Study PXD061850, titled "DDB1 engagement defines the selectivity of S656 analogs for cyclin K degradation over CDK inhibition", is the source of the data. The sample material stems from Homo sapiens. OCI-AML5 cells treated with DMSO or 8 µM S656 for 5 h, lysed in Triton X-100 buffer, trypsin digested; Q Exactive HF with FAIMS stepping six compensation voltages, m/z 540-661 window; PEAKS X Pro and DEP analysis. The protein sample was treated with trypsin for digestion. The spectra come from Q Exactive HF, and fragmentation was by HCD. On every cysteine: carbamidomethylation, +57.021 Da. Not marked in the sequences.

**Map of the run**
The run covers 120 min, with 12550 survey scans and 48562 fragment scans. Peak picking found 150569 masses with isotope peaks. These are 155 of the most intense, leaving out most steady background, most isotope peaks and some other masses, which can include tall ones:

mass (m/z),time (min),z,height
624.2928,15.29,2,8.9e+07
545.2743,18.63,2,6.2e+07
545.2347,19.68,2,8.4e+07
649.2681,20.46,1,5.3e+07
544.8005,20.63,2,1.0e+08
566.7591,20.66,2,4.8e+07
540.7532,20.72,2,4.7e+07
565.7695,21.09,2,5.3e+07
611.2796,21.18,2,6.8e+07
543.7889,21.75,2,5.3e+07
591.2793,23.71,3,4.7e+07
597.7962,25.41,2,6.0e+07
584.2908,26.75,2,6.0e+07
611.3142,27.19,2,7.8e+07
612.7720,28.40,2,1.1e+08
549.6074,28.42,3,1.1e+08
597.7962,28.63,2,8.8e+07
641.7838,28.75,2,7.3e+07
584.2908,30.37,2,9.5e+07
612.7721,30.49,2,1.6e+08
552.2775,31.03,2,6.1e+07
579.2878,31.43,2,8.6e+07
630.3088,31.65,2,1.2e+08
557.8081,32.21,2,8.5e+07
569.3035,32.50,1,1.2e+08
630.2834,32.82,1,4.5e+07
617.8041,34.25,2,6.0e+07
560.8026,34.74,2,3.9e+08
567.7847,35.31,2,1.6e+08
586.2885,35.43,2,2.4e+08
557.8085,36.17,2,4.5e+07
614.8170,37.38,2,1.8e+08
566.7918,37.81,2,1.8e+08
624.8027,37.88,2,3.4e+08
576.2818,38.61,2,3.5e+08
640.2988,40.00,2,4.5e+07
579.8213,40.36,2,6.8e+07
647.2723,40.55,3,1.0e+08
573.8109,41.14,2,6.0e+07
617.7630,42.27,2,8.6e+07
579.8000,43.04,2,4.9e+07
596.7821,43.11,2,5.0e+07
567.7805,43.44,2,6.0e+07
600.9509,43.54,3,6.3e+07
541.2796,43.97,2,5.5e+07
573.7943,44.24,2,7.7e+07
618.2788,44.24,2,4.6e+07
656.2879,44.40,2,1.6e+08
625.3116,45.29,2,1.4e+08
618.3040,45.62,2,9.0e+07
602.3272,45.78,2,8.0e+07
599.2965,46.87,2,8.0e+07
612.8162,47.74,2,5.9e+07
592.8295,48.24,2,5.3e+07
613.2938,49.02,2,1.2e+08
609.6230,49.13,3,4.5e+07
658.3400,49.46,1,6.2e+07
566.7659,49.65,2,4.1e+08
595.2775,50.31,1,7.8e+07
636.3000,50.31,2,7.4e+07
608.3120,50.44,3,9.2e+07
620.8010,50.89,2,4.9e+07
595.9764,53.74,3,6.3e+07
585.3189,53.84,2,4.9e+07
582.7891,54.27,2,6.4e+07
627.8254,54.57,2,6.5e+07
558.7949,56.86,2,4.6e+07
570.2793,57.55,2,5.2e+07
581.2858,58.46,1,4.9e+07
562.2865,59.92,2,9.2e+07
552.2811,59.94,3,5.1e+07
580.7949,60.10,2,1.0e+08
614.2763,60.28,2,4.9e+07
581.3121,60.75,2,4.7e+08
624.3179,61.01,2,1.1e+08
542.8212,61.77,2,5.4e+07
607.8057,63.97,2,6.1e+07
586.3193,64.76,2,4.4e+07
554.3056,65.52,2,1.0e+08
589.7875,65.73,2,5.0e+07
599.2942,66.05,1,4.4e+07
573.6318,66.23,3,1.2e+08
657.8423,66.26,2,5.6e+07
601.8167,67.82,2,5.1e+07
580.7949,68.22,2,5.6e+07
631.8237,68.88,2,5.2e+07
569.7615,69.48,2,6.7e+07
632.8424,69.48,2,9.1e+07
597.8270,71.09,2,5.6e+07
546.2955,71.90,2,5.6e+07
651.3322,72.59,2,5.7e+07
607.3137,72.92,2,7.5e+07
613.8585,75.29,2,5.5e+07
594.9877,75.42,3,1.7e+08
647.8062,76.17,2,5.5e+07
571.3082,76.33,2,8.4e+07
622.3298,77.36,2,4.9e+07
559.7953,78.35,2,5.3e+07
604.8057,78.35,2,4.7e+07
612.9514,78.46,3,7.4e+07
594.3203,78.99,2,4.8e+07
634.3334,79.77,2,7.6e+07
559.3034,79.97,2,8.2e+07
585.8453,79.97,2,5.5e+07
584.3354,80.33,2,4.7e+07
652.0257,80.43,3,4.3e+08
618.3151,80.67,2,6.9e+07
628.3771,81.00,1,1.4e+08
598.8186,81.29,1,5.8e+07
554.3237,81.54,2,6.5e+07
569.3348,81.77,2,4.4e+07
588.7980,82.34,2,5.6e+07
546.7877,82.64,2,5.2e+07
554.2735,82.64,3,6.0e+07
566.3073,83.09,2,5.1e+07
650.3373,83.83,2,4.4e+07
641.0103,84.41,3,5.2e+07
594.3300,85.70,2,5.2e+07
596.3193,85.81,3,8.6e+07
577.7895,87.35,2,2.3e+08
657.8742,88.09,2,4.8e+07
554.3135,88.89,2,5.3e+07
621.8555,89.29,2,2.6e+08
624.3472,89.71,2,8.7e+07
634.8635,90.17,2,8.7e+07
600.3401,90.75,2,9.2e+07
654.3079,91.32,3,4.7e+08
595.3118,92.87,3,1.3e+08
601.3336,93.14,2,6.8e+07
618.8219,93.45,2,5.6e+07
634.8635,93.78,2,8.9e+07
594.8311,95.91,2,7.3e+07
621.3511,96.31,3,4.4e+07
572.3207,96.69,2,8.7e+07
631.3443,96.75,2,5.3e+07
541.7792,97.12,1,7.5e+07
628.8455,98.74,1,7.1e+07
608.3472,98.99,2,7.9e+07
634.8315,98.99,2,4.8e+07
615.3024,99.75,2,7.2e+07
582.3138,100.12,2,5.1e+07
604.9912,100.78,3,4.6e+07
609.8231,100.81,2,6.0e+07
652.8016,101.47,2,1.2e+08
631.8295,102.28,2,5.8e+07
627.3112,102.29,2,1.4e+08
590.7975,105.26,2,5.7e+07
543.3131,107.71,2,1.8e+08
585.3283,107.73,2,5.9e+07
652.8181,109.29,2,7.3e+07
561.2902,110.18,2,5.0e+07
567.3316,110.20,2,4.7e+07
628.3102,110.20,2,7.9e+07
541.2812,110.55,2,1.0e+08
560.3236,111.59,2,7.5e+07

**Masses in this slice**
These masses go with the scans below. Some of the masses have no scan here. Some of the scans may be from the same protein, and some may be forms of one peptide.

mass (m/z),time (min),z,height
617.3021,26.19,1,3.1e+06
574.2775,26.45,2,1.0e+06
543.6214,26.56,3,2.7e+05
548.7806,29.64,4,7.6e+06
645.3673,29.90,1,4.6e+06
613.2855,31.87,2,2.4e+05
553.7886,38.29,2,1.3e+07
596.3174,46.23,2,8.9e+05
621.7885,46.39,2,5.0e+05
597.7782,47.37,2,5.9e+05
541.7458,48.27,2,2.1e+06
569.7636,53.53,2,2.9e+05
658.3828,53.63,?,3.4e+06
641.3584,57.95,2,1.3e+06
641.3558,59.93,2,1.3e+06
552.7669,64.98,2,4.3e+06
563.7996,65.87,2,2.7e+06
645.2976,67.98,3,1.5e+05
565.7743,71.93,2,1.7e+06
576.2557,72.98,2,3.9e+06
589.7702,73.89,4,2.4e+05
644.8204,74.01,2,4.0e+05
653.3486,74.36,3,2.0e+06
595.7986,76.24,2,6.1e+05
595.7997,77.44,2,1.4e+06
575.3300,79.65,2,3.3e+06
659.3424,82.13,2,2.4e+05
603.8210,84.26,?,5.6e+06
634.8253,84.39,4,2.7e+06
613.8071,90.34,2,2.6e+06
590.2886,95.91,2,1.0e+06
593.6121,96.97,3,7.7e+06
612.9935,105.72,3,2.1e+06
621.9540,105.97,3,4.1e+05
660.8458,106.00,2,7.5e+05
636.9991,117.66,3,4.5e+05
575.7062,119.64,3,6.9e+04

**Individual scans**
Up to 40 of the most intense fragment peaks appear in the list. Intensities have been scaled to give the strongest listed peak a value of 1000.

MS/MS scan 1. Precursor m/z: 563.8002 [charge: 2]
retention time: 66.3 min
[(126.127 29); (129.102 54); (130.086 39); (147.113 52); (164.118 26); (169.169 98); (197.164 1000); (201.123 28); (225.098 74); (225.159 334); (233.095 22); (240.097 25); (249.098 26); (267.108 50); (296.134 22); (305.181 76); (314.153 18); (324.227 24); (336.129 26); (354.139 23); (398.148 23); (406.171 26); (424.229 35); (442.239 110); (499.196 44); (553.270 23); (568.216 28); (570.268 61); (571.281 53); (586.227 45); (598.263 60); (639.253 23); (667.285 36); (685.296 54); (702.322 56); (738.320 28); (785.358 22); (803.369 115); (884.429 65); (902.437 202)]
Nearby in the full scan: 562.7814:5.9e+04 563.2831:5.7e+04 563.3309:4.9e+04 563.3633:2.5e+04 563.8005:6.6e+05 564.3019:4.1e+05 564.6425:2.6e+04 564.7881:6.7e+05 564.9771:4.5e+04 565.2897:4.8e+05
Fragment ions: 147.113: y1, 305.181: y3, 442.239: y4, 571.281: y5, 702.322: y6, 803.369: y7, 902.437: y8, 225.159: b2, 324.227: b3, 129.102: y1-H2O, 130.086: y1-NH3, 201.123: y2-NH3, 424.229: y4-H2O, 553.270: y5-H2O, 685.296: y6-NH3, 785.358: y7-H2O, 884.429: y8-H2O, 197.164: a2, 225.098: int(HS), 233.095: int(TM), 249.098: int(EH-H2O), 267.108: int(EH), 296.134: int(HSA), 336.129: int(EHS-H2O), 354.139: int(EHS), 398.148: int(MEH), 499.196: int(TMEH)
Putative peptide: [+26.0157]-VVVTMEHSAK
Confidence in the match: highly likely, 85%
From: Succinyl-CoA:3-ketoacid coenzyme A transferase 1, mitochondrial (OXCT1, P55809)

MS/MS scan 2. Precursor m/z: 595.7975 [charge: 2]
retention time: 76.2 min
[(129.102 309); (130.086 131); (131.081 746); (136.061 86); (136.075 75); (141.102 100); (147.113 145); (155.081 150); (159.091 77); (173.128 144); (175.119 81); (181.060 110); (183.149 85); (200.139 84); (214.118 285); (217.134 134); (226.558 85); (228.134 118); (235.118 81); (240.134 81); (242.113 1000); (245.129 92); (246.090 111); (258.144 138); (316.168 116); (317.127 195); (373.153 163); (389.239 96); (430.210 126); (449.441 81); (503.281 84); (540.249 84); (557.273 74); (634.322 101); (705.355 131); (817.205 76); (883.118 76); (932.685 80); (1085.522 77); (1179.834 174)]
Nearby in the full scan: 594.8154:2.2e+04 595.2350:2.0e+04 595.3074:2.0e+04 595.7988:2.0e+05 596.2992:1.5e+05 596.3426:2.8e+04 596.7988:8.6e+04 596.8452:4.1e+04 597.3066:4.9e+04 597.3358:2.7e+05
Fragment ions: 147.113: y1, 389.239: y3, 503.281: y4, 634.322: y5, 705.355: y6, 242.113: b2, 373.153: b3, 557.273: b5, 129.102: y1-H2O, 130.086: y1-NH3, 258.144: y2-H2O, 540.249: b5-NH3, 214.118: a2, 316.168: int(MLA), 317.127: int(AMN), 430.210: int(LAMN)
Putative peptide: [+26.0157]-SQMLAMNIEK
Confidence in the match: highly likely, 90%
From: Eukaryotic translation initiation factor 3 subunit E (EIF3E, P60228)

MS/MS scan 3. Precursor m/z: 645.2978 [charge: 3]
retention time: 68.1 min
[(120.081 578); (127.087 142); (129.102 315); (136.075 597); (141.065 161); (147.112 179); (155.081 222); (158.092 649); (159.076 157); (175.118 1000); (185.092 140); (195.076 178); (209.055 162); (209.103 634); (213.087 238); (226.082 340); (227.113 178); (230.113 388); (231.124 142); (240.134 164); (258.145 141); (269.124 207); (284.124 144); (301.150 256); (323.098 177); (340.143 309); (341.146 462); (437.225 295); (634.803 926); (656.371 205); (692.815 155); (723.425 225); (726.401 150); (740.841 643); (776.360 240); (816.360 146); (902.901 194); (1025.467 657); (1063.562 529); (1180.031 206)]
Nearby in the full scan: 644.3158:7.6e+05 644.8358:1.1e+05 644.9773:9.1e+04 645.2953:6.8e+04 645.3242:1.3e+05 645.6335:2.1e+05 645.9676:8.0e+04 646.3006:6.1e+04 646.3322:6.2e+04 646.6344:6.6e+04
Fragment ions: 175.118: y1, 1025.467: y8, 634.803: y10++, 740.841: y12++, 776.360: y13++, 141.065: b1, 269.124: b2, 158.092: y1-NH3, 284.124: int(APD), 120.081: immonium F
Putative peptide: [+26.0157]-NQNAPDSRPEENFFSR
Confidence in the match: about even, 40%
From: Regulator of nonsense transcripts 2 (UPF2, Q9HAU5), if the peptide is right

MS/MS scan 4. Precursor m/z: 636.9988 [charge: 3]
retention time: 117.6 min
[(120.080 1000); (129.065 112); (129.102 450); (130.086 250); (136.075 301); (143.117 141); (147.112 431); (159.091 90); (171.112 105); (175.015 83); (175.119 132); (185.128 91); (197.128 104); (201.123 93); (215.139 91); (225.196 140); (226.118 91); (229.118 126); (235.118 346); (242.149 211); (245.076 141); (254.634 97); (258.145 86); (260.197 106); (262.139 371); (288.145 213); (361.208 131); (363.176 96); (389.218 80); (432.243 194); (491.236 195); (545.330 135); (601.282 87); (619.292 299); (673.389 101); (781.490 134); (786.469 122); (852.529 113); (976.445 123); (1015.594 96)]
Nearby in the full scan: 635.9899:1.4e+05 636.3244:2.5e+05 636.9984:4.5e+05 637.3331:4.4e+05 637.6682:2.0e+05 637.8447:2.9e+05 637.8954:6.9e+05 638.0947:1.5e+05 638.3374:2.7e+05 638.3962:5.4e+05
Fragment ions: 147.112: y1, 262.139: y2, 361.208: y3, 432.243: y4, 545.330: y5, 673.389: y6, 786.469: y7, 235.118: b2, 363.176: b4, 491.236: b5, 619.292: b6, 976.445: b9, 129.102: y1-H2O, 130.086: y1-NH3, 288.145: b3-H2O, 601.282: b6-H2O, 129.065: int(AG), 143.117: int(AV-CO), 171.112: int(AV), 185.128: int(LA), 201.123: int(LD-CO), 226.118: int(PAG), 229.118: int(LD), 242.149: int(QL), 245.076: int(DE), 389.218: int(FLQ), 120.080: immonium F
Putative peptide: HPAGQQLDEFLQLAVDK
Confidence in the match: almost certain, 99%
From: MMS19 nucleotide excision repair protein homolog (MMS19, Q96T76)

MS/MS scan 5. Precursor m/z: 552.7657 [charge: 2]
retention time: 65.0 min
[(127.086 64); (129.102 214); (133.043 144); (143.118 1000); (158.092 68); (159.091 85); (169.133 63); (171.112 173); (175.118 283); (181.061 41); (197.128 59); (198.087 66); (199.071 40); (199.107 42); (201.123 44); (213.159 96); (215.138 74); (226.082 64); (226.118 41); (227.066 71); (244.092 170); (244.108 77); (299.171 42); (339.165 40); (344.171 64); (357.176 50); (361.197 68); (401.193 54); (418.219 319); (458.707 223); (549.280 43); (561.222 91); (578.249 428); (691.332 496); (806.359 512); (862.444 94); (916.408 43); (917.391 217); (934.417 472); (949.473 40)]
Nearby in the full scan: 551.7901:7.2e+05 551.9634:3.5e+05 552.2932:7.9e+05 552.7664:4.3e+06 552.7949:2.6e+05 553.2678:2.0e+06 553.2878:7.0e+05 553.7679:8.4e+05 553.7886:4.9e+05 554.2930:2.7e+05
Fragment ions: 175.118: y1, 361.197: y2, 418.219: y3, 578.249: y4, 691.332: y5, 806.359: y6, 934.417: y7, 171.112: b2, 299.171: b3, 158.092: y1-NH3, 344.171: y2-NH3, 401.193: y3-NH3, 561.222: y4-NH3, 916.408: y7-H2O, 917.391: y7-NH3, 458.707: y7-H2O++, 143.118: a2, 244.092: int(QD), 244.108: int(GW), 357.176: int(QDL), 133.043: immonium C(cam), 159.091: immonium W
Putative peptide: AVQDLCGWR
Confidence in the match: almost certain, 99%
From: Protein RCC2 (RCC2, Q9P258)

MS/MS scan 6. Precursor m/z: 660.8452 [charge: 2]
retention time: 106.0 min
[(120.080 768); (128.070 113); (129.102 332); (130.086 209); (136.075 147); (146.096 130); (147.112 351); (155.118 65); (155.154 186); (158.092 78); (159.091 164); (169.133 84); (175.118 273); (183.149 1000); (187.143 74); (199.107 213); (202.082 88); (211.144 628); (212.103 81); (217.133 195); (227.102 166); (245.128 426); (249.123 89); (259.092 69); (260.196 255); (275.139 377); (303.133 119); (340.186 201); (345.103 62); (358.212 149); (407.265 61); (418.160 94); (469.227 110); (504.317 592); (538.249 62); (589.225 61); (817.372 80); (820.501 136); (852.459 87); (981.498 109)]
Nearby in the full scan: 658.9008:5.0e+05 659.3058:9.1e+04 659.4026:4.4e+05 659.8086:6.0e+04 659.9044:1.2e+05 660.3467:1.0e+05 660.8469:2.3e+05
Fragment ions: 147.112: y1, 260.196: y2, 407.265: y3, 504.317: y4, 852.459: y7, 981.498: y8, 211.144: b2, 340.186: b3, 469.227: b4, 817.372: b7, 129.102: y1-H2O, 130.086: y1-NH3, 538.249: b5-H2O, 183.149: a2, 202.082: int(SN), 217.133: int(FP-CO), 245.128: int(FP), 259.092: int(EE), 358.212: int(PFI), 120.080: immonium F
Putative peptide: [+26.0157]-IAEESNFPFIK
Confidence in the match: highly likely, 90%
From: Vesicle-fusing ATPase (NSF, P46459)

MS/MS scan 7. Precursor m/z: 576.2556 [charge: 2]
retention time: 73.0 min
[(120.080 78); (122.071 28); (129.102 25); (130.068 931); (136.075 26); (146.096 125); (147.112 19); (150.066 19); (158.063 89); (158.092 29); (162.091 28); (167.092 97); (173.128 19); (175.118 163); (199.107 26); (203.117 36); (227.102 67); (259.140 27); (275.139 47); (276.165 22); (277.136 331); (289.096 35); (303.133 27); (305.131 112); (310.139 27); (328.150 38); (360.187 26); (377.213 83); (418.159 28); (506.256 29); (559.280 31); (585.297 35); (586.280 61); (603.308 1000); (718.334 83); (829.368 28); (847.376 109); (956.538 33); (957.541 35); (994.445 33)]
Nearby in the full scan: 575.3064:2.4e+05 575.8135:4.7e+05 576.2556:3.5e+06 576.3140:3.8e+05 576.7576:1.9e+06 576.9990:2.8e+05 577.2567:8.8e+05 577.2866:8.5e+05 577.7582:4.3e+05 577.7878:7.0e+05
Fragment ions: 175.118: y1, 276.165: y2, 377.213: y3, 506.256: y4, 603.308: y5, 718.334: y6, 847.376: y7, 994.445: y8, 158.063: b1, 305.131: b2, 158.092: y1-NH3, 259.140: y2-NH3, 360.187: y3-NH3, 585.297: y5-H2O, 586.280: y5-NH3, 829.368: y7-H2O, 130.068: a1, 277.136: a2, 199.107: int(PE-CO), 227.102: int(PE), 310.139: int(PET-H2O), 328.150: int(PET), 120.080: immonium F
Putative peptide: [+26.0157]-MFEDPETTR
Confidence in the match: highly likely, 90%
From: Eukaryotic translation initiation factor 3 subunit E (EIF3E, P60228)

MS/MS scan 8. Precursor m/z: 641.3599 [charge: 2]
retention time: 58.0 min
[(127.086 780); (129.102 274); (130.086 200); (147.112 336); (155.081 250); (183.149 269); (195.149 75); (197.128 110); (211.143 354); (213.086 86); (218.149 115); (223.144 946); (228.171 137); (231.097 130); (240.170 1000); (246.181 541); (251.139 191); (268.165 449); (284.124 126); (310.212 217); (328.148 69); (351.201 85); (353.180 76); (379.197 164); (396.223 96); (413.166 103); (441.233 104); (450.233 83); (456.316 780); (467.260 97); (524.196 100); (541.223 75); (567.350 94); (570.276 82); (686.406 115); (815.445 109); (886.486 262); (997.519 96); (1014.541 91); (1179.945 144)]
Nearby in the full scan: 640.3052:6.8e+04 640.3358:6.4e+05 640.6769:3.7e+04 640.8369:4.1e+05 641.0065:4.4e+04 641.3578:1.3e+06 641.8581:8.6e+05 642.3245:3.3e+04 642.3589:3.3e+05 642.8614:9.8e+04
Fragment ions: 147.112: y1, 246.181: y2, 456.316: y4, 686.406: y6, 815.445: y7, 886.486: y8, 1014.541: y9, 155.081: b1, 268.165: b2, 396.223: b3, 467.260: b4, 129.102: y1-H2O, 130.086: y1-NH3, 228.171: y2-H2O, 567.350: y5-H2O, 997.519: y9-NH3, 251.139: b2-NH3, 379.197: b3-NH3, 450.233: b4-NH3, 127.086: a1, 240.170: a2, 183.149: int(PI-CO), 211.143: int(PI), 213.086: int(ET-H2O), 231.097: int(ET), 310.212: int(PIV), 328.148: int(TEP), 441.233: int(TEPI)
Putative peptide: [+26.0157]-QLQAETEPIVK
Confidence in the match: highly likely, 85%
From: Eukaryotic translation initiation factor 3 subunit E (EIF3E, P60228)

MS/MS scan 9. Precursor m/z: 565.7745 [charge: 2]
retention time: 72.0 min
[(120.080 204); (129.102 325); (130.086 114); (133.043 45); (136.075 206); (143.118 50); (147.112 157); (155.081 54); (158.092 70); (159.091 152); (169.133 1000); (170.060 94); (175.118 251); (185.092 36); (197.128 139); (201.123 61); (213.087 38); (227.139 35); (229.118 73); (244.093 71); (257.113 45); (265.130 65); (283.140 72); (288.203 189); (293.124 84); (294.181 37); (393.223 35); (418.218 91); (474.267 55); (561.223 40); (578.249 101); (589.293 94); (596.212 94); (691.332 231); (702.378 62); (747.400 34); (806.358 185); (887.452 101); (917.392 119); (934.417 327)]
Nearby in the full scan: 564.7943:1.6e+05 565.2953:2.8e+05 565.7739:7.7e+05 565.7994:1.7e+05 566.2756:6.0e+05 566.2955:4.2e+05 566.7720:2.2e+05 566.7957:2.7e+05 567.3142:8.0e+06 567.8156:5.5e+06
Compared with scan 5, this peptide measures about 26.02 Da heavier. The peaks in common include scan 5's y1, y3, y4, y5, y6 and y7. Moved by the same mass: scan 5's b2 to 197.128.
Fragment ions: 175.118: y1, 418.218: y3, 578.249: y4, 691.332: y5, 806.358: y6, 934.417: y7, 197.128: b2, 158.092: y1-NH3, 561.223: y4-NH3, 917.392: y7-NH3, 169.133: a2, 201.123: int(DL-CO), 229.118: int(DL), 244.093: int(QD), 133.043: immonium C(cam), 159.091: immonium W
Putative peptide: [+26.0157]-AVQDLCGWR
Confidence in the match: more likely than not, 80%
From: Protein RCC2 (RCC2, Q9P258), if the peptide is right

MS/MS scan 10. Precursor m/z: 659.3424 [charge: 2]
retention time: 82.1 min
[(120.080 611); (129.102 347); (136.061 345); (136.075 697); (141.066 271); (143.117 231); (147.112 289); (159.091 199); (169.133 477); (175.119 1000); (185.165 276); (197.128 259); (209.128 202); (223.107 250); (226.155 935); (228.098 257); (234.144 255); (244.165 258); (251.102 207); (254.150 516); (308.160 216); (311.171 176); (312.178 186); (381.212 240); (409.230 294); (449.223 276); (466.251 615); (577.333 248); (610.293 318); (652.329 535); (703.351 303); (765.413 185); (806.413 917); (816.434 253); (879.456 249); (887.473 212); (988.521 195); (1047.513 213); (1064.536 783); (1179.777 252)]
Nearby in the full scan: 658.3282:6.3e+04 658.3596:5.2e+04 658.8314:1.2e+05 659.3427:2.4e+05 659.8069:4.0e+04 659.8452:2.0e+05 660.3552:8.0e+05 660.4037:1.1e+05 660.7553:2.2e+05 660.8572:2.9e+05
Fragment ions: 175.119: y1, 312.178: y2, 409.230: y3, 466.251: y4, 652.329: y5, 765.413: y6, 879.456: y7, 1064.536: y9, 141.066: b1, 254.150: b2, 311.171: b3, 449.223: y4-NH3, 1047.513: y9-NH3, 226.155: a2, 159.091: immonium W
Putative peptide: [+26.0157]-NLGQNLWGPHR
Confidence in the match: highly likely, 85%
From: Protein RCC2 (RCC2, Q9P258)

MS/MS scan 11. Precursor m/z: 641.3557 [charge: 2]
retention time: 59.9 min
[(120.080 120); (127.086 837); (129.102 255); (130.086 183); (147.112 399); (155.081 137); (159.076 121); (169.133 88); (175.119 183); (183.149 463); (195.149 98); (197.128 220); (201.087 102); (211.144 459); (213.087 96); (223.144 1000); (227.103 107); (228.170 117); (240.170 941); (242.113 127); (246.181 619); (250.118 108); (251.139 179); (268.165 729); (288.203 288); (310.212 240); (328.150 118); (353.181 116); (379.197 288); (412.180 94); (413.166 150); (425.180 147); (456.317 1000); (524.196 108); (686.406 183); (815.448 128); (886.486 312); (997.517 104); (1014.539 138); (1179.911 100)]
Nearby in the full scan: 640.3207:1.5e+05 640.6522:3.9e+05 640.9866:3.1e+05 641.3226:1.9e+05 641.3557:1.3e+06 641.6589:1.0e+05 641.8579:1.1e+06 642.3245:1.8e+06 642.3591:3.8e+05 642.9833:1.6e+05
Same precursor as scan 8, but 2 min later. The peaks in common include that scan's b2, y1, y2, y4, y6, y7, y8 and y9.
Fragment ions: 147.112: y1, 246.181: y2, 456.317: y4, 686.406: y6, 815.448: y7, 886.486: y8, 1014.539: y9, 155.081: b1, 268.165: b2, 129.102: y1-H2O, 130.086: y1-NH3, 228.170: y2-H2O, 997.517: y9-NH3, 251.139: b2-NH3, 379.197: b3-NH3, 127.086: a1, 240.170: a2, 183.149: int(PI-CO), 201.087: int(AE), 211.144: int(PI), 227.103: int(EP), 310.212: int(PIV), 328.150: int(TEP)
Putative peptide: [+26.0157]-QLQAETEPIVK
Confidence in the match: highly likely, 85%
From: Eukaryotic translation initiation factor 3 subunit E (EIF3E, P60228)

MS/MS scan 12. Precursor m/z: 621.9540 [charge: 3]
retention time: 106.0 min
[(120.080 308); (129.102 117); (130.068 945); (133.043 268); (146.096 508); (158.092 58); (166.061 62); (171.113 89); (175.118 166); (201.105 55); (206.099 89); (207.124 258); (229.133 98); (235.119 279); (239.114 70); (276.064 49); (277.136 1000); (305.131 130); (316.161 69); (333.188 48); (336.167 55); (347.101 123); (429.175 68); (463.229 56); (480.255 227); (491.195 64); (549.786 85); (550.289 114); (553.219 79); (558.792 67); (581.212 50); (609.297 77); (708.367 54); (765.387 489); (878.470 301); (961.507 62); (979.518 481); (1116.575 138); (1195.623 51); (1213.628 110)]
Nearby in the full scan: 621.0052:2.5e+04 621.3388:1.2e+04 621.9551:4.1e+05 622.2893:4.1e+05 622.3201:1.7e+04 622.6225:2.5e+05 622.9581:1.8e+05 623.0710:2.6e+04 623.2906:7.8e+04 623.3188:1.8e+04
Fragment ions: 175.118: y1, 333.188: y3, 480.255: y4, 609.297: y5, 708.367: y6, 765.387: y7, 878.470: y8, 979.518: y9, 1116.575: y10, 558.792: y10++, 1213.628: y11, 305.131: b2, 491.195: b4, 158.092: y1-NH3, 316.161: y3-NH3, 463.229: y4-NH3, 961.507: y9-H2O, 549.786: y10-H2O++, 1195.623: y11-H2O, 146.096: a1, 277.136: a2, 171.113: int(IG), 207.124: int(PH-CO), 235.119: int(PH), 239.114: int(HT), 276.064: int(DC), 336.167: int(PHT), 347.101: int(ADC), 120.080: immonium F, 133.043: immonium C(cam), 550.289: y10-H2O++ isotope
Putative peptide: [+26.0157]-FMADCPHTIGVEFGTR
Confidence in the match: highly likely, 90%
From: Ras-related protein Rab-14 (RAB14, P61106)

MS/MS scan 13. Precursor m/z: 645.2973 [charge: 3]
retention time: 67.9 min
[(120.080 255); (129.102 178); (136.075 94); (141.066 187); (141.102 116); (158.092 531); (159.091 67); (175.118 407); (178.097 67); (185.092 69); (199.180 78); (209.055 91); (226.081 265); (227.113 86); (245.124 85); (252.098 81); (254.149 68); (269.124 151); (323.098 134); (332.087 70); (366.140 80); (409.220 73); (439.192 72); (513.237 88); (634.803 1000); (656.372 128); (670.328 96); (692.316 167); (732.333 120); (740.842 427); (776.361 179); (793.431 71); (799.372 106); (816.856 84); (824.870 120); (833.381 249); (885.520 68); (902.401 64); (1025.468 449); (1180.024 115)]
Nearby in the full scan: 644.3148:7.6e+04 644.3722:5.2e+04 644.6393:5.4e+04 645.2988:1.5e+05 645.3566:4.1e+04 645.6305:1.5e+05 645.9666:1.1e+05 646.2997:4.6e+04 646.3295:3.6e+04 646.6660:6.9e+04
Fragment ions: 175.118: y1, 409.220: y3, 670.328: y5, 799.372: y6, 1025.468: y8, 513.237: y8++, 634.803: y10++, 692.316: y11++, 740.842: y12++, 776.361: y13++, 833.381: y14++, 141.066: b1, 269.124: b2, 158.092: y1-NH3, 245.124: y2-NH3, 732.333: y12-NH3++, 824.870: y14-NH3++, 252.098: b2-NH3, 366.140: b3-NH3, 120.080: immonium F
Putative peptide: [+26.0157]-NQNAPDSRPEENFFSR
Confidence in the match: highly likely, 85%
From: Regulator of nonsense transcripts 2 (UPF2, Q9HAU5)

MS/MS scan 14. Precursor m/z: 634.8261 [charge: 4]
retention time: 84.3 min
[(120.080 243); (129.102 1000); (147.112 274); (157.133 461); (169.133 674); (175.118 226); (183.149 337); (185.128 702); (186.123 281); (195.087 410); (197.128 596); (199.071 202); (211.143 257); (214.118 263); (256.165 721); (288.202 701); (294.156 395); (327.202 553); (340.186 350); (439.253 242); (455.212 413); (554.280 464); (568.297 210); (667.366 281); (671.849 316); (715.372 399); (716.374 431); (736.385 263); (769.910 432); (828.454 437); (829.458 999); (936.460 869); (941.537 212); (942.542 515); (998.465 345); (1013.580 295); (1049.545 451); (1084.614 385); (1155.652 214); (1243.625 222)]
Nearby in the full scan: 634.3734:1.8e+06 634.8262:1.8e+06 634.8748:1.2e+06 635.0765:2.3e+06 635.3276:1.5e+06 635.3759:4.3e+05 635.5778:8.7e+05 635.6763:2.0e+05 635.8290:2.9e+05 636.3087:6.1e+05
Fragment ions: 147.112: y1, 936.460: y9, 1049.545: y10, 1243.625: y12, 671.849: y13++, 769.910: y15++, 197.128: b2, 439.253: b4, 554.280: b5, 667.366: b6, 998.465: b9, 129.102: y1-H2O, 736.385: b7-H2O, 169.133: a2, 294.156: int(VGH), 340.186: int(PLE), 455.212: int(PLED), 568.297: int(PLEDL)
Putative peptide: VPLEDLSEDPVVGHLGTSTEEGKK
Confidence in the match: highly likely, 90%
From: tRNA (guanine-N(7)-)-methyltransferase (METTL1, Q9UBP6)
Looks chimeric with: IAAAILNTPDLR/2 at m/z 634.37, with 175.118: y1, 185.128: b2, 256.165: b3, 288.202: y2, 327.202: b4, 715.372: y6, 828.454: y7, 941.537: y8

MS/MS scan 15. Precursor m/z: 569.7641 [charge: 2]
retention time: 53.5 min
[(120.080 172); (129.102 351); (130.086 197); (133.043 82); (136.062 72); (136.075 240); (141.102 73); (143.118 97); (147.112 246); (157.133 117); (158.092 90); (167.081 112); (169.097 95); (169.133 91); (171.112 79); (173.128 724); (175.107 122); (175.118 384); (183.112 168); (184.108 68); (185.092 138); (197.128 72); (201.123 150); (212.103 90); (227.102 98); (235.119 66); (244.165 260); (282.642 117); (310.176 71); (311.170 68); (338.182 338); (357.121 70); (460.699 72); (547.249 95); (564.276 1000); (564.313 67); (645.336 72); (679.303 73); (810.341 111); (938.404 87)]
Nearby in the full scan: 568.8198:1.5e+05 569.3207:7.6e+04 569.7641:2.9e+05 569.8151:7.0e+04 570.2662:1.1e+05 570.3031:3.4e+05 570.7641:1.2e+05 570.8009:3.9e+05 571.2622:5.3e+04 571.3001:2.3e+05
Fragment ions: 175.118: y1, 338.182: y2, 564.276: y4, 282.642: y4++, 679.303: y5, 810.341: y6, 938.404: y7, 201.123: b2, 158.092: y1-NH3, 547.249: y4-NH3, 460.699: y7-H2O++, 183.112: b2-H2O, 311.170: b3-H2O, 173.128: a2, 227.102: int(PE), 136.075: immonium Y
Putative peptide: SLQMDPEYR
Confidence in the match: almost certain, 99%
From: Vesicle-fusing ATPase (NSF, P46459)

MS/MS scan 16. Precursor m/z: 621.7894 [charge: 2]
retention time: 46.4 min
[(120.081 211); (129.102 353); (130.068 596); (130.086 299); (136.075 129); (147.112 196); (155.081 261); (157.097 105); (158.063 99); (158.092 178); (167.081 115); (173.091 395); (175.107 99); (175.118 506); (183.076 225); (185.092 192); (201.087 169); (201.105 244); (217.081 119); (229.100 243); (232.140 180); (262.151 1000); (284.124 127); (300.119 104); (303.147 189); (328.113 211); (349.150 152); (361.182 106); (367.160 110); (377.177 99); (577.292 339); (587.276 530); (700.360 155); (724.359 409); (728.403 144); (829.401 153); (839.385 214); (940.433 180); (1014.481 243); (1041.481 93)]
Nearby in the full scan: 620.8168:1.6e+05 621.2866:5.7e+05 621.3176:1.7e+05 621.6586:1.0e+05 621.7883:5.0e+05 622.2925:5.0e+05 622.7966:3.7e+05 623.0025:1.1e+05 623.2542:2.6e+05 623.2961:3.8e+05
Fragment ions: 175.118: y1, 232.140: y2, 361.182: y3, 587.276: y5, 700.360: y6, 829.401: y7, 1014.481: y9, 158.063: b1, 229.100: b2, 158.092: y1-NH3, 940.433: y8-NH3, 130.068: a1, 201.105: a2
Putative peptide: [+26.0157]-MAGQEIPEEGR
Confidence in the match: highly likely, 90%
From: WW domain-binding protein 11 (WBP11, Q9Y2W2)
Looks chimeric with: EATTDFTVDSR/2 at m/z 621.29, with 201.087: b2, 262.151: y2, 377.177: y3, 577.292: y5, 724.359: y6, 839.385: y7, 1041.481: y9

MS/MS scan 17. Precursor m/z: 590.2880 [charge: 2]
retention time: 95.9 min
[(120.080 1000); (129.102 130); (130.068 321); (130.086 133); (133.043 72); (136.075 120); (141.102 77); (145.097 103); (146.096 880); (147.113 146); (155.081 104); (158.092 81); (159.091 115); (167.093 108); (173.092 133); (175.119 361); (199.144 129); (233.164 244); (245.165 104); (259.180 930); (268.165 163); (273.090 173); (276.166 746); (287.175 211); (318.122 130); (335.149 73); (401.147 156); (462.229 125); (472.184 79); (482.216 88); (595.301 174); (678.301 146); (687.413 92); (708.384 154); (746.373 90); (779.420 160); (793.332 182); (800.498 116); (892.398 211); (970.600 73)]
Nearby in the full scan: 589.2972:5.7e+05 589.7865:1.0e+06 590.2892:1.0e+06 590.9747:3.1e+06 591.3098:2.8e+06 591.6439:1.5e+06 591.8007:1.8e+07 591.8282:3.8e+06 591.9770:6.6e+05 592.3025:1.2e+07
Fragment ions: 175.119: y1, 335.149: y2, 482.216: y3, 595.301: y4, 708.384: y5, 779.420: y6, 273.090: b2, 401.147: b3, 472.184: b4, 158.092: y1-NH3, 318.122: y2-NH3, 130.068: a1, 120.080: immonium F, 133.043: immonium C(cam)
Putative peptide: [+26.0157]-MDQAIIFCR
Confidence in the match: highly likely, 85%
From: ATP-dependent RNA helicase DDX1 (DDX1, Q92499)

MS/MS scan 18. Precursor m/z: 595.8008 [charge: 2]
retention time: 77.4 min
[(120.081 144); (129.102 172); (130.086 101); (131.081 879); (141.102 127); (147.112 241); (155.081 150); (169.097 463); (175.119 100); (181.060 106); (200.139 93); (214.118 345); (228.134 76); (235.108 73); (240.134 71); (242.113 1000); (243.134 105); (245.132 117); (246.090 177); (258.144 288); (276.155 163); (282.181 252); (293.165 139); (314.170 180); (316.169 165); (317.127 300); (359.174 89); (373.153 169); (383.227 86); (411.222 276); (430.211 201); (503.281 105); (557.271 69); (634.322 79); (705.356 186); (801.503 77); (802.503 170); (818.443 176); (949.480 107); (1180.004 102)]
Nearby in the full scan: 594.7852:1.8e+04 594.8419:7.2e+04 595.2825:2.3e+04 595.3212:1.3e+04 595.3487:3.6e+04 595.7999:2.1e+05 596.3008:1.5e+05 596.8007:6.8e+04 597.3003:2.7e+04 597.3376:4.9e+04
The same precursor as scan 2. Shared peaks include that scan's b2, b3, b5, y1, y4, y5 and y6.
Fragment ions: 147.112: y1, 276.155: y2, 503.281: y4, 634.322: y5, 705.356: y6, 818.443: y7, 949.480: y8, 242.113: b2, 373.153: b3, 557.271: b5, 129.102: y1-H2O, 130.086: y1-NH3, 258.144: y2-H2O, 214.118: a2, 316.169: int(MLA), 317.127: int(AMN), 359.174: int(MNI), 430.211: int(LAMN)
Putative peptide: [+26.0157]-SQMLAMNIEK
Confidence in the match: highly likely, 85%
From: Eukaryotic translation initiation factor 3 subunit E (EIF3E, P60228)

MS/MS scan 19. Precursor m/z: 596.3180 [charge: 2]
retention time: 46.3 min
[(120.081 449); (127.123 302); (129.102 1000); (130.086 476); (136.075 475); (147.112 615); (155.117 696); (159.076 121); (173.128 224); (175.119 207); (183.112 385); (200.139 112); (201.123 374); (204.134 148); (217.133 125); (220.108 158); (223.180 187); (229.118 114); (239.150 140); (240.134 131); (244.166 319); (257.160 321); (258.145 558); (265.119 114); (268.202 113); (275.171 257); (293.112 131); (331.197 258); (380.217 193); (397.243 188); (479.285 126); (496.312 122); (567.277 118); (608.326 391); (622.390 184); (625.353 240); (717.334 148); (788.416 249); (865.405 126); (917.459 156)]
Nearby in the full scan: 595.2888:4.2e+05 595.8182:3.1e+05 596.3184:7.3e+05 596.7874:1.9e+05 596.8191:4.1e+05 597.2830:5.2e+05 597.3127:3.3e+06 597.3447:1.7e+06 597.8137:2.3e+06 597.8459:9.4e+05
Fragment ions: 147.112: y1, 275.171: y2, 567.277: y4, 155.117: b1, 268.202: b2, 397.243: b3, 496.312: b4, 625.353: b5, 788.416: b6, 917.459: b7, 129.102: y1-H2O, 130.086: y1-NH3, 257.160: y2-H2O, 258.145: y2-NH3, 380.217: b3-NH3, 479.285: b4-NH3, 608.326: b5-NH3, 127.123: a1, 201.123: int(EV-CO), 229.118: int(EV), 265.119: int(EY-CO), 293.112: int(EY), 136.075: immonium Y
Putative peptide: [+26.0157]-KLEVEYEQK
Confidence in the match: highly likely, 85%
From: WW domain-binding protein 11 (WBP11, Q9Y2W2)

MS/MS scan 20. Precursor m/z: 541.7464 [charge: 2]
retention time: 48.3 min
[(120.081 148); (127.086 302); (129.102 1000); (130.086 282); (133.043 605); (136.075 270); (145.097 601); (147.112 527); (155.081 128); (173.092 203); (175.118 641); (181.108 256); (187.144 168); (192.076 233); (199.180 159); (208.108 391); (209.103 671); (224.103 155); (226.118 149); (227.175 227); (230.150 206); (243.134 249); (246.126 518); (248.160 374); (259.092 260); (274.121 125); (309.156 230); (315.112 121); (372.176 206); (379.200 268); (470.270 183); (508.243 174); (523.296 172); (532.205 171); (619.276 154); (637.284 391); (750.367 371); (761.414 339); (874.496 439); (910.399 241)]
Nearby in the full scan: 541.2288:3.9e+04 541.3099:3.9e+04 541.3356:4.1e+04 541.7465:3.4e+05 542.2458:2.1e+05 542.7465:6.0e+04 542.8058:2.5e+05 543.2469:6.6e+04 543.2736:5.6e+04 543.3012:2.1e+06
Fragment ions: 147.112: y1, 248.160: y2, 379.200: y3, 508.243: y4, 637.284: y5, 750.367: y6, 910.399: y7, 173.092: b2, 129.102: y1-H2O, 130.086: y1-NH3, 230.150: y2-H2O, 619.276: y5-H2O, 155.081: b2-H2O, 315.112: b3-H2O, 145.097: a2, 372.176: int(LEE), 532.205: int(CLEE), 133.043: immonium C(cam)
Putative peptide: ATCLEEMTK
Confidence in the match: almost certain, 99%
From: Queuine tRNA-ribosyltransferase catalytic subunit 1 (QTRT1, Q9BXR0)

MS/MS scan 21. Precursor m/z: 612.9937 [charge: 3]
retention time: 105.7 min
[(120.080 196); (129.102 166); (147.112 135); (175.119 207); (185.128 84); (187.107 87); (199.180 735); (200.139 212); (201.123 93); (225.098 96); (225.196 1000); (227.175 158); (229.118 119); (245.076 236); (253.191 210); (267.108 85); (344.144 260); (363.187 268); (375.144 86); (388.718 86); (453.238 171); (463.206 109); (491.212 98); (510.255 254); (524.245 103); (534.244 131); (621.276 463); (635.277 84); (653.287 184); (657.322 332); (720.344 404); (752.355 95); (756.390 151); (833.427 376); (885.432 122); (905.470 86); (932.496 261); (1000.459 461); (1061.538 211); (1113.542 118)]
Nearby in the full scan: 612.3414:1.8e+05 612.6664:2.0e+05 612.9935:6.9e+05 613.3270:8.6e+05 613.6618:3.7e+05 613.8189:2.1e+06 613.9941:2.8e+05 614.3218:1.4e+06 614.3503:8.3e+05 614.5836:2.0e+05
Fragment ions: 175.119: y1, 463.206: y4, 534.244: y5, 621.276: y6, 720.344: y7, 833.427: y8, 932.496: y9, 1061.538: y10, 253.191: b2, 388.718: b7++, 905.470: b8, 453.238: b8++, 375.144: y3-NH3, 225.196: a2, 187.107: int(VS), 201.123: int(LS), 225.098: int(SH), 229.118: int(EV), 267.108: int(HE)
Putative peptide: [+26.0157]-LIEGLSHEVIVSAACGR
Confidence in the match: more likely than not, 80%
From: Protein RCC2 (RCC2, Q9P258), if the peptide is right

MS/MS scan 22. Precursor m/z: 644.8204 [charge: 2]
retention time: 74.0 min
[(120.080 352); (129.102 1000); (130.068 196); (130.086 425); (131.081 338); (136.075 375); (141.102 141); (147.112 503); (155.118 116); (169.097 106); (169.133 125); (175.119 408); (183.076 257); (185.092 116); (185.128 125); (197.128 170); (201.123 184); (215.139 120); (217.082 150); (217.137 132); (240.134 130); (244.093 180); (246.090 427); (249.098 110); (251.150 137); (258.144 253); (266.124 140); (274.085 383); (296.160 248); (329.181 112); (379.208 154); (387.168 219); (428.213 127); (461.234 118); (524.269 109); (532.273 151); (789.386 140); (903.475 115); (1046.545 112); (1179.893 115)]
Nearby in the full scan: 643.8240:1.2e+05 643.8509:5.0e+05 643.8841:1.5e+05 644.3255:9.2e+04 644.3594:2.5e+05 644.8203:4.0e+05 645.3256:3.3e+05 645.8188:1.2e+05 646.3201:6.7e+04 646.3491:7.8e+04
Fragment ions: 147.112: y1, 524.269: y4, 789.386: y6, 274.085: b2, 387.168: b3, 129.102: y1-H2O, 130.086: y1-NH3, 258.144: y2-H2O, 246.090: a2, 379.208: int(LHQ), 120.080: immonium F
Putative peptide: [+26.0157]-SCLLHQFTEK
Confidence in the match: highly likely, 85%
From: Ras-related protein Rab-14 (RAB14, P61106)

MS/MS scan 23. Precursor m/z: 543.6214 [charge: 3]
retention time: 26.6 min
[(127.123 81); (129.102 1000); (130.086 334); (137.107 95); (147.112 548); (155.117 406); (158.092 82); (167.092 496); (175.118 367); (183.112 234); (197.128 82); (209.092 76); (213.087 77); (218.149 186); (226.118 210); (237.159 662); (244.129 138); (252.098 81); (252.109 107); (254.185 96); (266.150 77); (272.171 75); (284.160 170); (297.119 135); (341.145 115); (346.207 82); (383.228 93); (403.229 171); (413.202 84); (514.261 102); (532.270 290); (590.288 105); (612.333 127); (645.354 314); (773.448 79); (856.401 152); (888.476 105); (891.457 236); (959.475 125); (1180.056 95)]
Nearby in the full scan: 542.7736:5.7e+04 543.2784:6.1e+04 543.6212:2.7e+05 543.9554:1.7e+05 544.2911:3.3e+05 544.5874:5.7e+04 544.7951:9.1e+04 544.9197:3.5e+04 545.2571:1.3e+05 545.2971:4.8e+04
Fragment ions: 147.112: y1, 218.149: y2, 346.207: y4, 403.229: y5, 532.270: y6, 645.354: y7, 773.448: y8, 888.476: y9, 254.185: b2, 383.228: b3, 612.333: b5, 856.401: b7, 129.102: y1-H2O, 130.086: y1-NH3, 514.261: y6-H2O, 237.159: b2-NH3, 183.112: b3-H2O++, 244.129: int(DK)
Putative peptide: [+26.0157]-VKETQEDKLEGGAAK
Confidence in the match: highly likely, 90%
From: Band 4.1-like protein 2 (EPB41L2, O43491)

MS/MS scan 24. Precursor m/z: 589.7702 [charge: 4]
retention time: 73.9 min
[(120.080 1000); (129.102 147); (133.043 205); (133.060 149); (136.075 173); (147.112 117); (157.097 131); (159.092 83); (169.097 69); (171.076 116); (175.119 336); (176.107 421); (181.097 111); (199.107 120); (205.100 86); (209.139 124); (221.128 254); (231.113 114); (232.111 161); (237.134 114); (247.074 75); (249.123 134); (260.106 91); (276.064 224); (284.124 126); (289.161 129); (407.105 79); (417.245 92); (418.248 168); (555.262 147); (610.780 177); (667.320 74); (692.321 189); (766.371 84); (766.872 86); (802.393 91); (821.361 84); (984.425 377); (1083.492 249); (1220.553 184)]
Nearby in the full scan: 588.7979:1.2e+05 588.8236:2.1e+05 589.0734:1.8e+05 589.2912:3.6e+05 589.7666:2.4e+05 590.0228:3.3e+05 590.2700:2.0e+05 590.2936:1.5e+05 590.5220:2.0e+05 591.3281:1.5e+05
Fragment ions: 175.119: y1, 289.161: y2, 555.262: y4, 692.321: y5, 821.361: y6, 984.425: y7, 1083.492: y8, 1220.553: y9, 610.780: y9++, 667.320: y10++, 766.371: y12++, 249.123: b2, 231.113: b2-H2O, 221.128: a2, 169.097: int(AP), 181.097: int(PT-H2O), 199.107: int(PT), 209.139: int(HV-CO), 232.111: int(CV-CO), 237.134: int(HV), 247.074: int(MD), 260.106: int(CV), 276.064: int(DC), 407.105: int(MDC), 120.080: immonium F, 133.043: immonium C(cam), 136.075: immonium Y, 766.872: y12++ isotope
Putative peptide: FTMDCVAPTIHVYEHHENR
Confidence in the match: almost certain, 99%
From: ER membrane protein complex subunit 8 (EMC8, O43402)

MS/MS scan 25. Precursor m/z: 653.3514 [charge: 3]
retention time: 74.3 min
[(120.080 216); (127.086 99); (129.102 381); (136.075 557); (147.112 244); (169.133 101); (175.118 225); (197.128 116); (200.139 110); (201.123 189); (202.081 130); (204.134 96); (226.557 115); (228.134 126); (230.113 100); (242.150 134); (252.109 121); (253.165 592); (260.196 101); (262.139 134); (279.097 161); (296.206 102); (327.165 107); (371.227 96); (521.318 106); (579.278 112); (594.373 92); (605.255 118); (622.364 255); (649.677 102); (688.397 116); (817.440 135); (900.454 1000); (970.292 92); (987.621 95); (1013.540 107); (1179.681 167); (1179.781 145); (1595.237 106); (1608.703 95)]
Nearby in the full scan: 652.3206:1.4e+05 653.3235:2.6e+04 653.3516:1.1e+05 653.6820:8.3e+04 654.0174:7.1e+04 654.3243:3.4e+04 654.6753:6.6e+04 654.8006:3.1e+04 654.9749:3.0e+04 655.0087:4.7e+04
Fragment ions: 147.112: y1, 260.196: y2, 688.397: y6, 817.440: y7, 296.206: b2, 521.318: b4, 622.364: b5, 900.454: b7, 1013.540: b8, 129.102: y1-H2O, 371.227: y3-NH3, 594.373: a5, 327.165: int(PQT), 605.255: int(PQTYD), 136.075: immonium Y
Putative peptide: [+26.0157]-LRPQTYDLQESNVQLK
Confidence in the match: more likely than not, 80%
From: Septin-8 (SEPTIN8, Q92599), if the peptide is right

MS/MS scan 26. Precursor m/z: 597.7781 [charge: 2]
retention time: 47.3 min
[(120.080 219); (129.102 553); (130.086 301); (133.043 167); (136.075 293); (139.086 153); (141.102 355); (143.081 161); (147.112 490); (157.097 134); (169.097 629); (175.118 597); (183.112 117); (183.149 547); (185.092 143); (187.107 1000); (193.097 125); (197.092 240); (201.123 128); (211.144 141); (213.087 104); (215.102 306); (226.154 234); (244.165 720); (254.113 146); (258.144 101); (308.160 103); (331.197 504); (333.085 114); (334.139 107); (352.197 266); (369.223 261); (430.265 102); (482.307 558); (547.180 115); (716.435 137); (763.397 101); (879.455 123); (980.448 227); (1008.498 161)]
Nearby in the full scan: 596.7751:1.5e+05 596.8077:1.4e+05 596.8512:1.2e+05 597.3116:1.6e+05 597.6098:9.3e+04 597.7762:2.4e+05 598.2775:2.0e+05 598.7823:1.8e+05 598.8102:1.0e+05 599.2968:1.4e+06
Fragment ions: 147.112: y1, 244.165: y2, 331.197: y3, 430.265: y4, 763.397: y7, 980.448: y9, 215.102: b2, 547.180: b5, 129.102: y1-H2O, 130.086: y1-NH3, 226.154: y2-H2O, 197.092: b2-H2O, 254.113: b3-H2O, 187.107: a2, 157.097: int(SP-CO), 185.092: int(SP), 258.144: int(AVS), 333.085: int(GCD), 334.139: int(DFA), 120.080: immonium F, 133.043: immonium C(cam)
Putative peptide: [+26.0157]-STGCDFAVSPK
Confidence in the match: highly likely, 85%
From: Succinyl-CoA:3-ketoacid coenzyme A transferase 1, mitochondrial (OXCT1, P55809)

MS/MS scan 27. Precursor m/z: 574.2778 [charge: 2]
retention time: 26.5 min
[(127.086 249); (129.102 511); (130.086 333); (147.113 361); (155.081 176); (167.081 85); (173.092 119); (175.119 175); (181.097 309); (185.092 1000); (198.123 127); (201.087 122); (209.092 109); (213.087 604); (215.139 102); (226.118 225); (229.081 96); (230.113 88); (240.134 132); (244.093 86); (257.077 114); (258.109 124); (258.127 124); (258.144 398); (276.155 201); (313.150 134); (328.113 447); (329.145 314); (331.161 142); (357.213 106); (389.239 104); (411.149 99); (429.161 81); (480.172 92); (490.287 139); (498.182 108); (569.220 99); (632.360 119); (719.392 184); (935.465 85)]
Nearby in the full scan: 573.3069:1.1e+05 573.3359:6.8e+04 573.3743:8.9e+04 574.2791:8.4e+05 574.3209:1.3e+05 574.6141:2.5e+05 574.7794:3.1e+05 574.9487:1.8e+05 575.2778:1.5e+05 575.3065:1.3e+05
Fragment ions: 147.113: y1, 276.155: y2, 389.239: y3, 490.287: y4, 632.360: y6, 719.392: y7, 935.465: y9, 213.087: b2, 328.113: b3, 429.161: b4, 129.102: y1-H2O, 130.086: y1-NH3, 258.144: y2-H2O, 411.149: b4-H2O, 498.182: b5-H2O, 569.220: b6-H2O, 185.092: a2, 155.081: int(AT-H2O), 173.092: int(AT), 215.139: int(TI), 230.113: int(SAA), 331.161: int(TSAA), 357.213: int(AATI)
Putative peptide: [+26.0157]-ADDTSAATIEK
Confidence in the match: highly likely, 90%
From: WW domain-binding protein 11 (WBP11, Q9Y2W2)

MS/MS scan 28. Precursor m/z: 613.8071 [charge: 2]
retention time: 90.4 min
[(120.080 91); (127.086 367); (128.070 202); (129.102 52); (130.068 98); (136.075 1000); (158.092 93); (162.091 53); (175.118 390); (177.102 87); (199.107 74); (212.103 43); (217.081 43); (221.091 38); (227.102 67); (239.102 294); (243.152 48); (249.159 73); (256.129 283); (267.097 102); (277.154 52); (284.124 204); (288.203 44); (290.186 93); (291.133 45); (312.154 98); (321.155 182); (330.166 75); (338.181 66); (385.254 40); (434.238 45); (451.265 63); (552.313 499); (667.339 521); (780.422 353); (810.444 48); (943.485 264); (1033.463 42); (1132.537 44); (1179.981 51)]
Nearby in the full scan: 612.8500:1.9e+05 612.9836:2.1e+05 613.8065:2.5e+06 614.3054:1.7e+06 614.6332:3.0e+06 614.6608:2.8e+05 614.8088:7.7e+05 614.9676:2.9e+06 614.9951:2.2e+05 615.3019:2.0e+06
Fragment ions: 175.118: y1, 338.181: y2, 451.265: y3, 552.313: y4, 667.339: y5, 780.422: y6, 943.485: y7, 284.124: b2, 158.092: y1-NH3, 321.155: y2-NH3, 434.238: y3-NH3, 267.097: b2-NH3, 127.086: a1, 256.129: a2, 217.081: int(DT), 249.159: int(YL-CO), 277.154: int(YL), 312.154: int(LDT-H2O), 330.166: int(LDT), 136.075: immonium Y
Putative peptide: [+26.0157]-QEYLDTLYR
Confidence in the match: highly likely, 90%
From: Eukaryotic translation initiation factor 3 subunit E (EIF3E, P60228)

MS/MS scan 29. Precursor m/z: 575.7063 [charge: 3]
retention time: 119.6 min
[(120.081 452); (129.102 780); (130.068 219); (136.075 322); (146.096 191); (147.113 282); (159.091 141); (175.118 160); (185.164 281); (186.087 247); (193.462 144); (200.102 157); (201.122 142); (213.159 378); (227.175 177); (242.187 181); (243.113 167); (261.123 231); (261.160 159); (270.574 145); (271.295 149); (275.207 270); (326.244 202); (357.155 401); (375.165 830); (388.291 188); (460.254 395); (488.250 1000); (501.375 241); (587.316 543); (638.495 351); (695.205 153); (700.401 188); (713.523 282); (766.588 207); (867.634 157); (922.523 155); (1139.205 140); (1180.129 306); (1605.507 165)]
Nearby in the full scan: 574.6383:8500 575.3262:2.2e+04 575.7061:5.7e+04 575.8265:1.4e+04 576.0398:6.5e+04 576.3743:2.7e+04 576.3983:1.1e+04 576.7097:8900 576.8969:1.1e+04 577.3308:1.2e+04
Fragment ions: 147.113: y1, 275.207: y2, 388.291: y3, 501.375: y4, 713.523: y6, 261.123: b2, 375.165: b3, 488.250: b4, 587.316: b5, 700.401: b6, 129.102: y1-H2O, 243.113: b2-H2O, 357.155: b3-H2O, 146.096: a1, 460.254: a4, 185.164: int(LV-CO), 200.102: int(QA), 213.159: int(LV), 227.175: int(LL), 242.187: int(LK), 326.244: int(LVL), 120.081: immonium F
Putative peptide: [+26.0157]-FSNLVLQALLVLLKK
Confidence in the match: highly likely, 90%
From: Vesicle-fusing ATPase (NSF, P46459)

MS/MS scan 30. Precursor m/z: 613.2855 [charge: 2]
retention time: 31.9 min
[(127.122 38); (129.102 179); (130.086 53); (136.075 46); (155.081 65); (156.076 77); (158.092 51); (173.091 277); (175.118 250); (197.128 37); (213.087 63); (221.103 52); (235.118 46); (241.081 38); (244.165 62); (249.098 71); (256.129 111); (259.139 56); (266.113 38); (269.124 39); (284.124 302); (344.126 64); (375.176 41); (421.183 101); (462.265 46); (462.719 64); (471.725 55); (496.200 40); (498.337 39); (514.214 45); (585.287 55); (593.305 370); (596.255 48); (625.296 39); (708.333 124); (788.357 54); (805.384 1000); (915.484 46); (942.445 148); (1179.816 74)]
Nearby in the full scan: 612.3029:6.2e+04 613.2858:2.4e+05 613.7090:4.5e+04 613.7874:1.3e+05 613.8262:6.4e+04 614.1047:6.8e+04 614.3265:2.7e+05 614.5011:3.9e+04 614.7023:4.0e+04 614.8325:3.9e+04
Fragment ions: 175.118: y1, 462.265: y4, 593.305: y5, 708.333: y6, 805.384: y7, 942.445: y8, 471.725: y8++, 284.124: b2, 421.183: b3, 158.092: y1-NH3, 259.139: y2-NH3, 788.357: y7-NH3, 462.719: y8-H2O++, 266.113: b2-H2O, 256.129: a2, 213.087: int(PD), 235.118: int(HP), 344.126: int(PDM)
Putative peptide: [+26.0157]-EQHPDMSVTR
Confidence in the match: highly likely, 90%
From: Band 4.1-like protein 2 (EPB41L2, O43491)

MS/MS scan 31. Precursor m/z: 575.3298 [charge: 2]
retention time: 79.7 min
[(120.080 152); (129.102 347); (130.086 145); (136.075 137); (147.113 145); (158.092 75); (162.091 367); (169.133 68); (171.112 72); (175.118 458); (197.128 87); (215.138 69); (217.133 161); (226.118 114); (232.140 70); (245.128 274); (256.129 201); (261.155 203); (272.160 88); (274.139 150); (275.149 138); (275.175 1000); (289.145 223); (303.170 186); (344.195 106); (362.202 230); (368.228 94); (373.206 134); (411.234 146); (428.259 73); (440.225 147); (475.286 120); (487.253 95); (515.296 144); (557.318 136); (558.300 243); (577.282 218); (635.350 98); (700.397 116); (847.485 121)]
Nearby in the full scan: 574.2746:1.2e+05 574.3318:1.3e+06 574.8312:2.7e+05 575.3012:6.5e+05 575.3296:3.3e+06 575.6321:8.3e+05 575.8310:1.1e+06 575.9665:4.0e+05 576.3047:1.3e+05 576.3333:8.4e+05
Fragment ions: 147.113: y1, 261.155: y2, 362.202: y3, 475.286: y4, 847.485: y8, 303.170: b2, 129.102: y1-H2O, 130.086: y1-NH3, 344.195: y3-H2O, 487.253: b4-H2O, 162.091: a1, 275.175: a2, 171.112: int(AV), 197.128: int(LT-H2O), 215.138: int(LT), 256.129: int(TTA-H2O), 272.160: int(TAV), 274.139: int(TTA), 373.206: int(TTAV), 136.075: immonium Y
Putative peptide: [+26.0157]-YLTTAVITNK
Confidence in the match: highly likely, 85%
From: Eukaryotic translation initiation factor 3 subunit E (EIF3E, P60228)

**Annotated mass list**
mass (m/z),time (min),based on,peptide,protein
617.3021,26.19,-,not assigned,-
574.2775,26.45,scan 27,[+26.0157]-ADDTSAATIEK,WBP11
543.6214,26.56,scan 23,[+26.0157]-VKETQEDKLEGGAAK,EPB41L2
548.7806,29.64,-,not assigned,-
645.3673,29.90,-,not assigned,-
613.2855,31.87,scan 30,[+26.0157]-EQHPDMSVTR,EPB41L2
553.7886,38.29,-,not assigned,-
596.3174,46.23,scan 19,[+26.0157]-KLEVEYEQK,WBP11
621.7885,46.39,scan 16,[+26.0157]-MAGQEIPEEGR,WBP11
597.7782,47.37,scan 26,[+26.0157]-STGCDFAVSPK,OXCT1
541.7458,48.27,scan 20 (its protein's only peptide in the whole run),ATCLEEMTK,QTRT1 (rests on one peptide)
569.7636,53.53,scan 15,SLQMDPEYR,NSF
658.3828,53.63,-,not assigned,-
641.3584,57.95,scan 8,[+26.0157]-QLQAETEPIVK,EIF3E
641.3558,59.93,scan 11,[+26.0157]-QLQAETEPIVK,EIF3E
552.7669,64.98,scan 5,AVQDLCGWR,RCC2
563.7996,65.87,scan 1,[+26.0157]-VVVTMEHSAK,OXCT1
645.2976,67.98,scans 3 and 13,[+26.0157]-NQNAPDSRPEENFFSR,UPF2
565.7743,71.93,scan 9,[+26.0157]-AVQDLCGWR (uncertain),"RCC2, if the peptide is right"
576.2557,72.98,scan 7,[+26.0157]-MFEDPETTR,EIF3E
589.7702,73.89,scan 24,FTMDCVAPTIHVYEHHENR,EMC8
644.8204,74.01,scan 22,[+26.0157]-SCLLHQFTEK,RAB14
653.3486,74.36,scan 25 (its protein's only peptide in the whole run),[+26.0157]-LRPQTYDLQESNVQLK (uncertain),"SEPTIN8, if the peptide is right (rests on one peptide)"
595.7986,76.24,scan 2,[+26.0157]-SQMLAMNIEK,EIF3E
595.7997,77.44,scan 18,[+26.0157]-SQMLAMNIEK,EIF3E
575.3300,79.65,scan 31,[+26.0157]-YLTTAVITNK,EIF3E
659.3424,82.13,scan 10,[+26.0157]-NLGQNLWGPHR,RCC2
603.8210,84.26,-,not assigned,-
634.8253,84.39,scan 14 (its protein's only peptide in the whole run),VPLEDLSEDPVVGHLGTSTEEGKK,METTL1 (rests on one peptide)
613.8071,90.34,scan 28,[+26.0157]-QEYLDTLYR,EIF3E
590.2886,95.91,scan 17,[+26.0157]-MDQAIIFCR,DDX1
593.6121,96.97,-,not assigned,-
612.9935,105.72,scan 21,[+26.0157]-LIEGLSHEVIVSAACGR (uncertain),"RCC2, if the peptide is right"
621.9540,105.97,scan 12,[+26.0157]-FMADCPHTIGVEFGTR,RAB14
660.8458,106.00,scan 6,[+26.0157]-IAEESNFPFIK,NSF
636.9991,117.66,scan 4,HPAGQQLDEFLQLAVDK,MMS19
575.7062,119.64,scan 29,[+26.0157]-FSNLVLQALLVLLKK,NSF

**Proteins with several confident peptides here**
- Scans 1 and 26: 2 peptides of Succinyl-CoA:3-ketoacid coenzyme A transferase 1, mitochondrial (OXCT1, P55809). These scans cover residues 437-446 and 501-511 of its 520 residues.
- Scans 2, 7, 8, 11, 18, 28 and 31: 5 peptides of Eukaryotic translation initiation factor 3 subunit E (EIF3E, P60228). These scans cover residues 83-102, 125-133, 256-265 and 415-424 of its 445 residues.
- Scans 5 and 10: 2 peptides of Protein RCC2 (RCC2, Q9P258). These scans cover residues 131-141 and 423-431 of its 522 residues. Scans 9 and 21 may belong here too.
- Scans 6, 15 and 29: 3 peptides of Vesicle-fusing ATPase (NSF, P46459). These scans cover residues 556-566, 618-632 and 717-725 of its 744 residues.
- Scans 12 and 22: 2 peptides of Ras-related protein Rab-14 (RAB14, P61106). These scans cover residues 25-34 and 36-51 of its 215 residues.
- Scans 16, 19 and 27: 3 peptides of WW domain-binding protein 11 (WBP11, Q9Y2W2). These scans cover residues 109-117, 337-347 and 546-556 of its 641 residues.
- Scans 23 and 30: 2 peptides of Band 4.1-like protein 2 (EPB41L2, O43491). These scans cover residues 177-191 and 981-990 of its 1005 residues.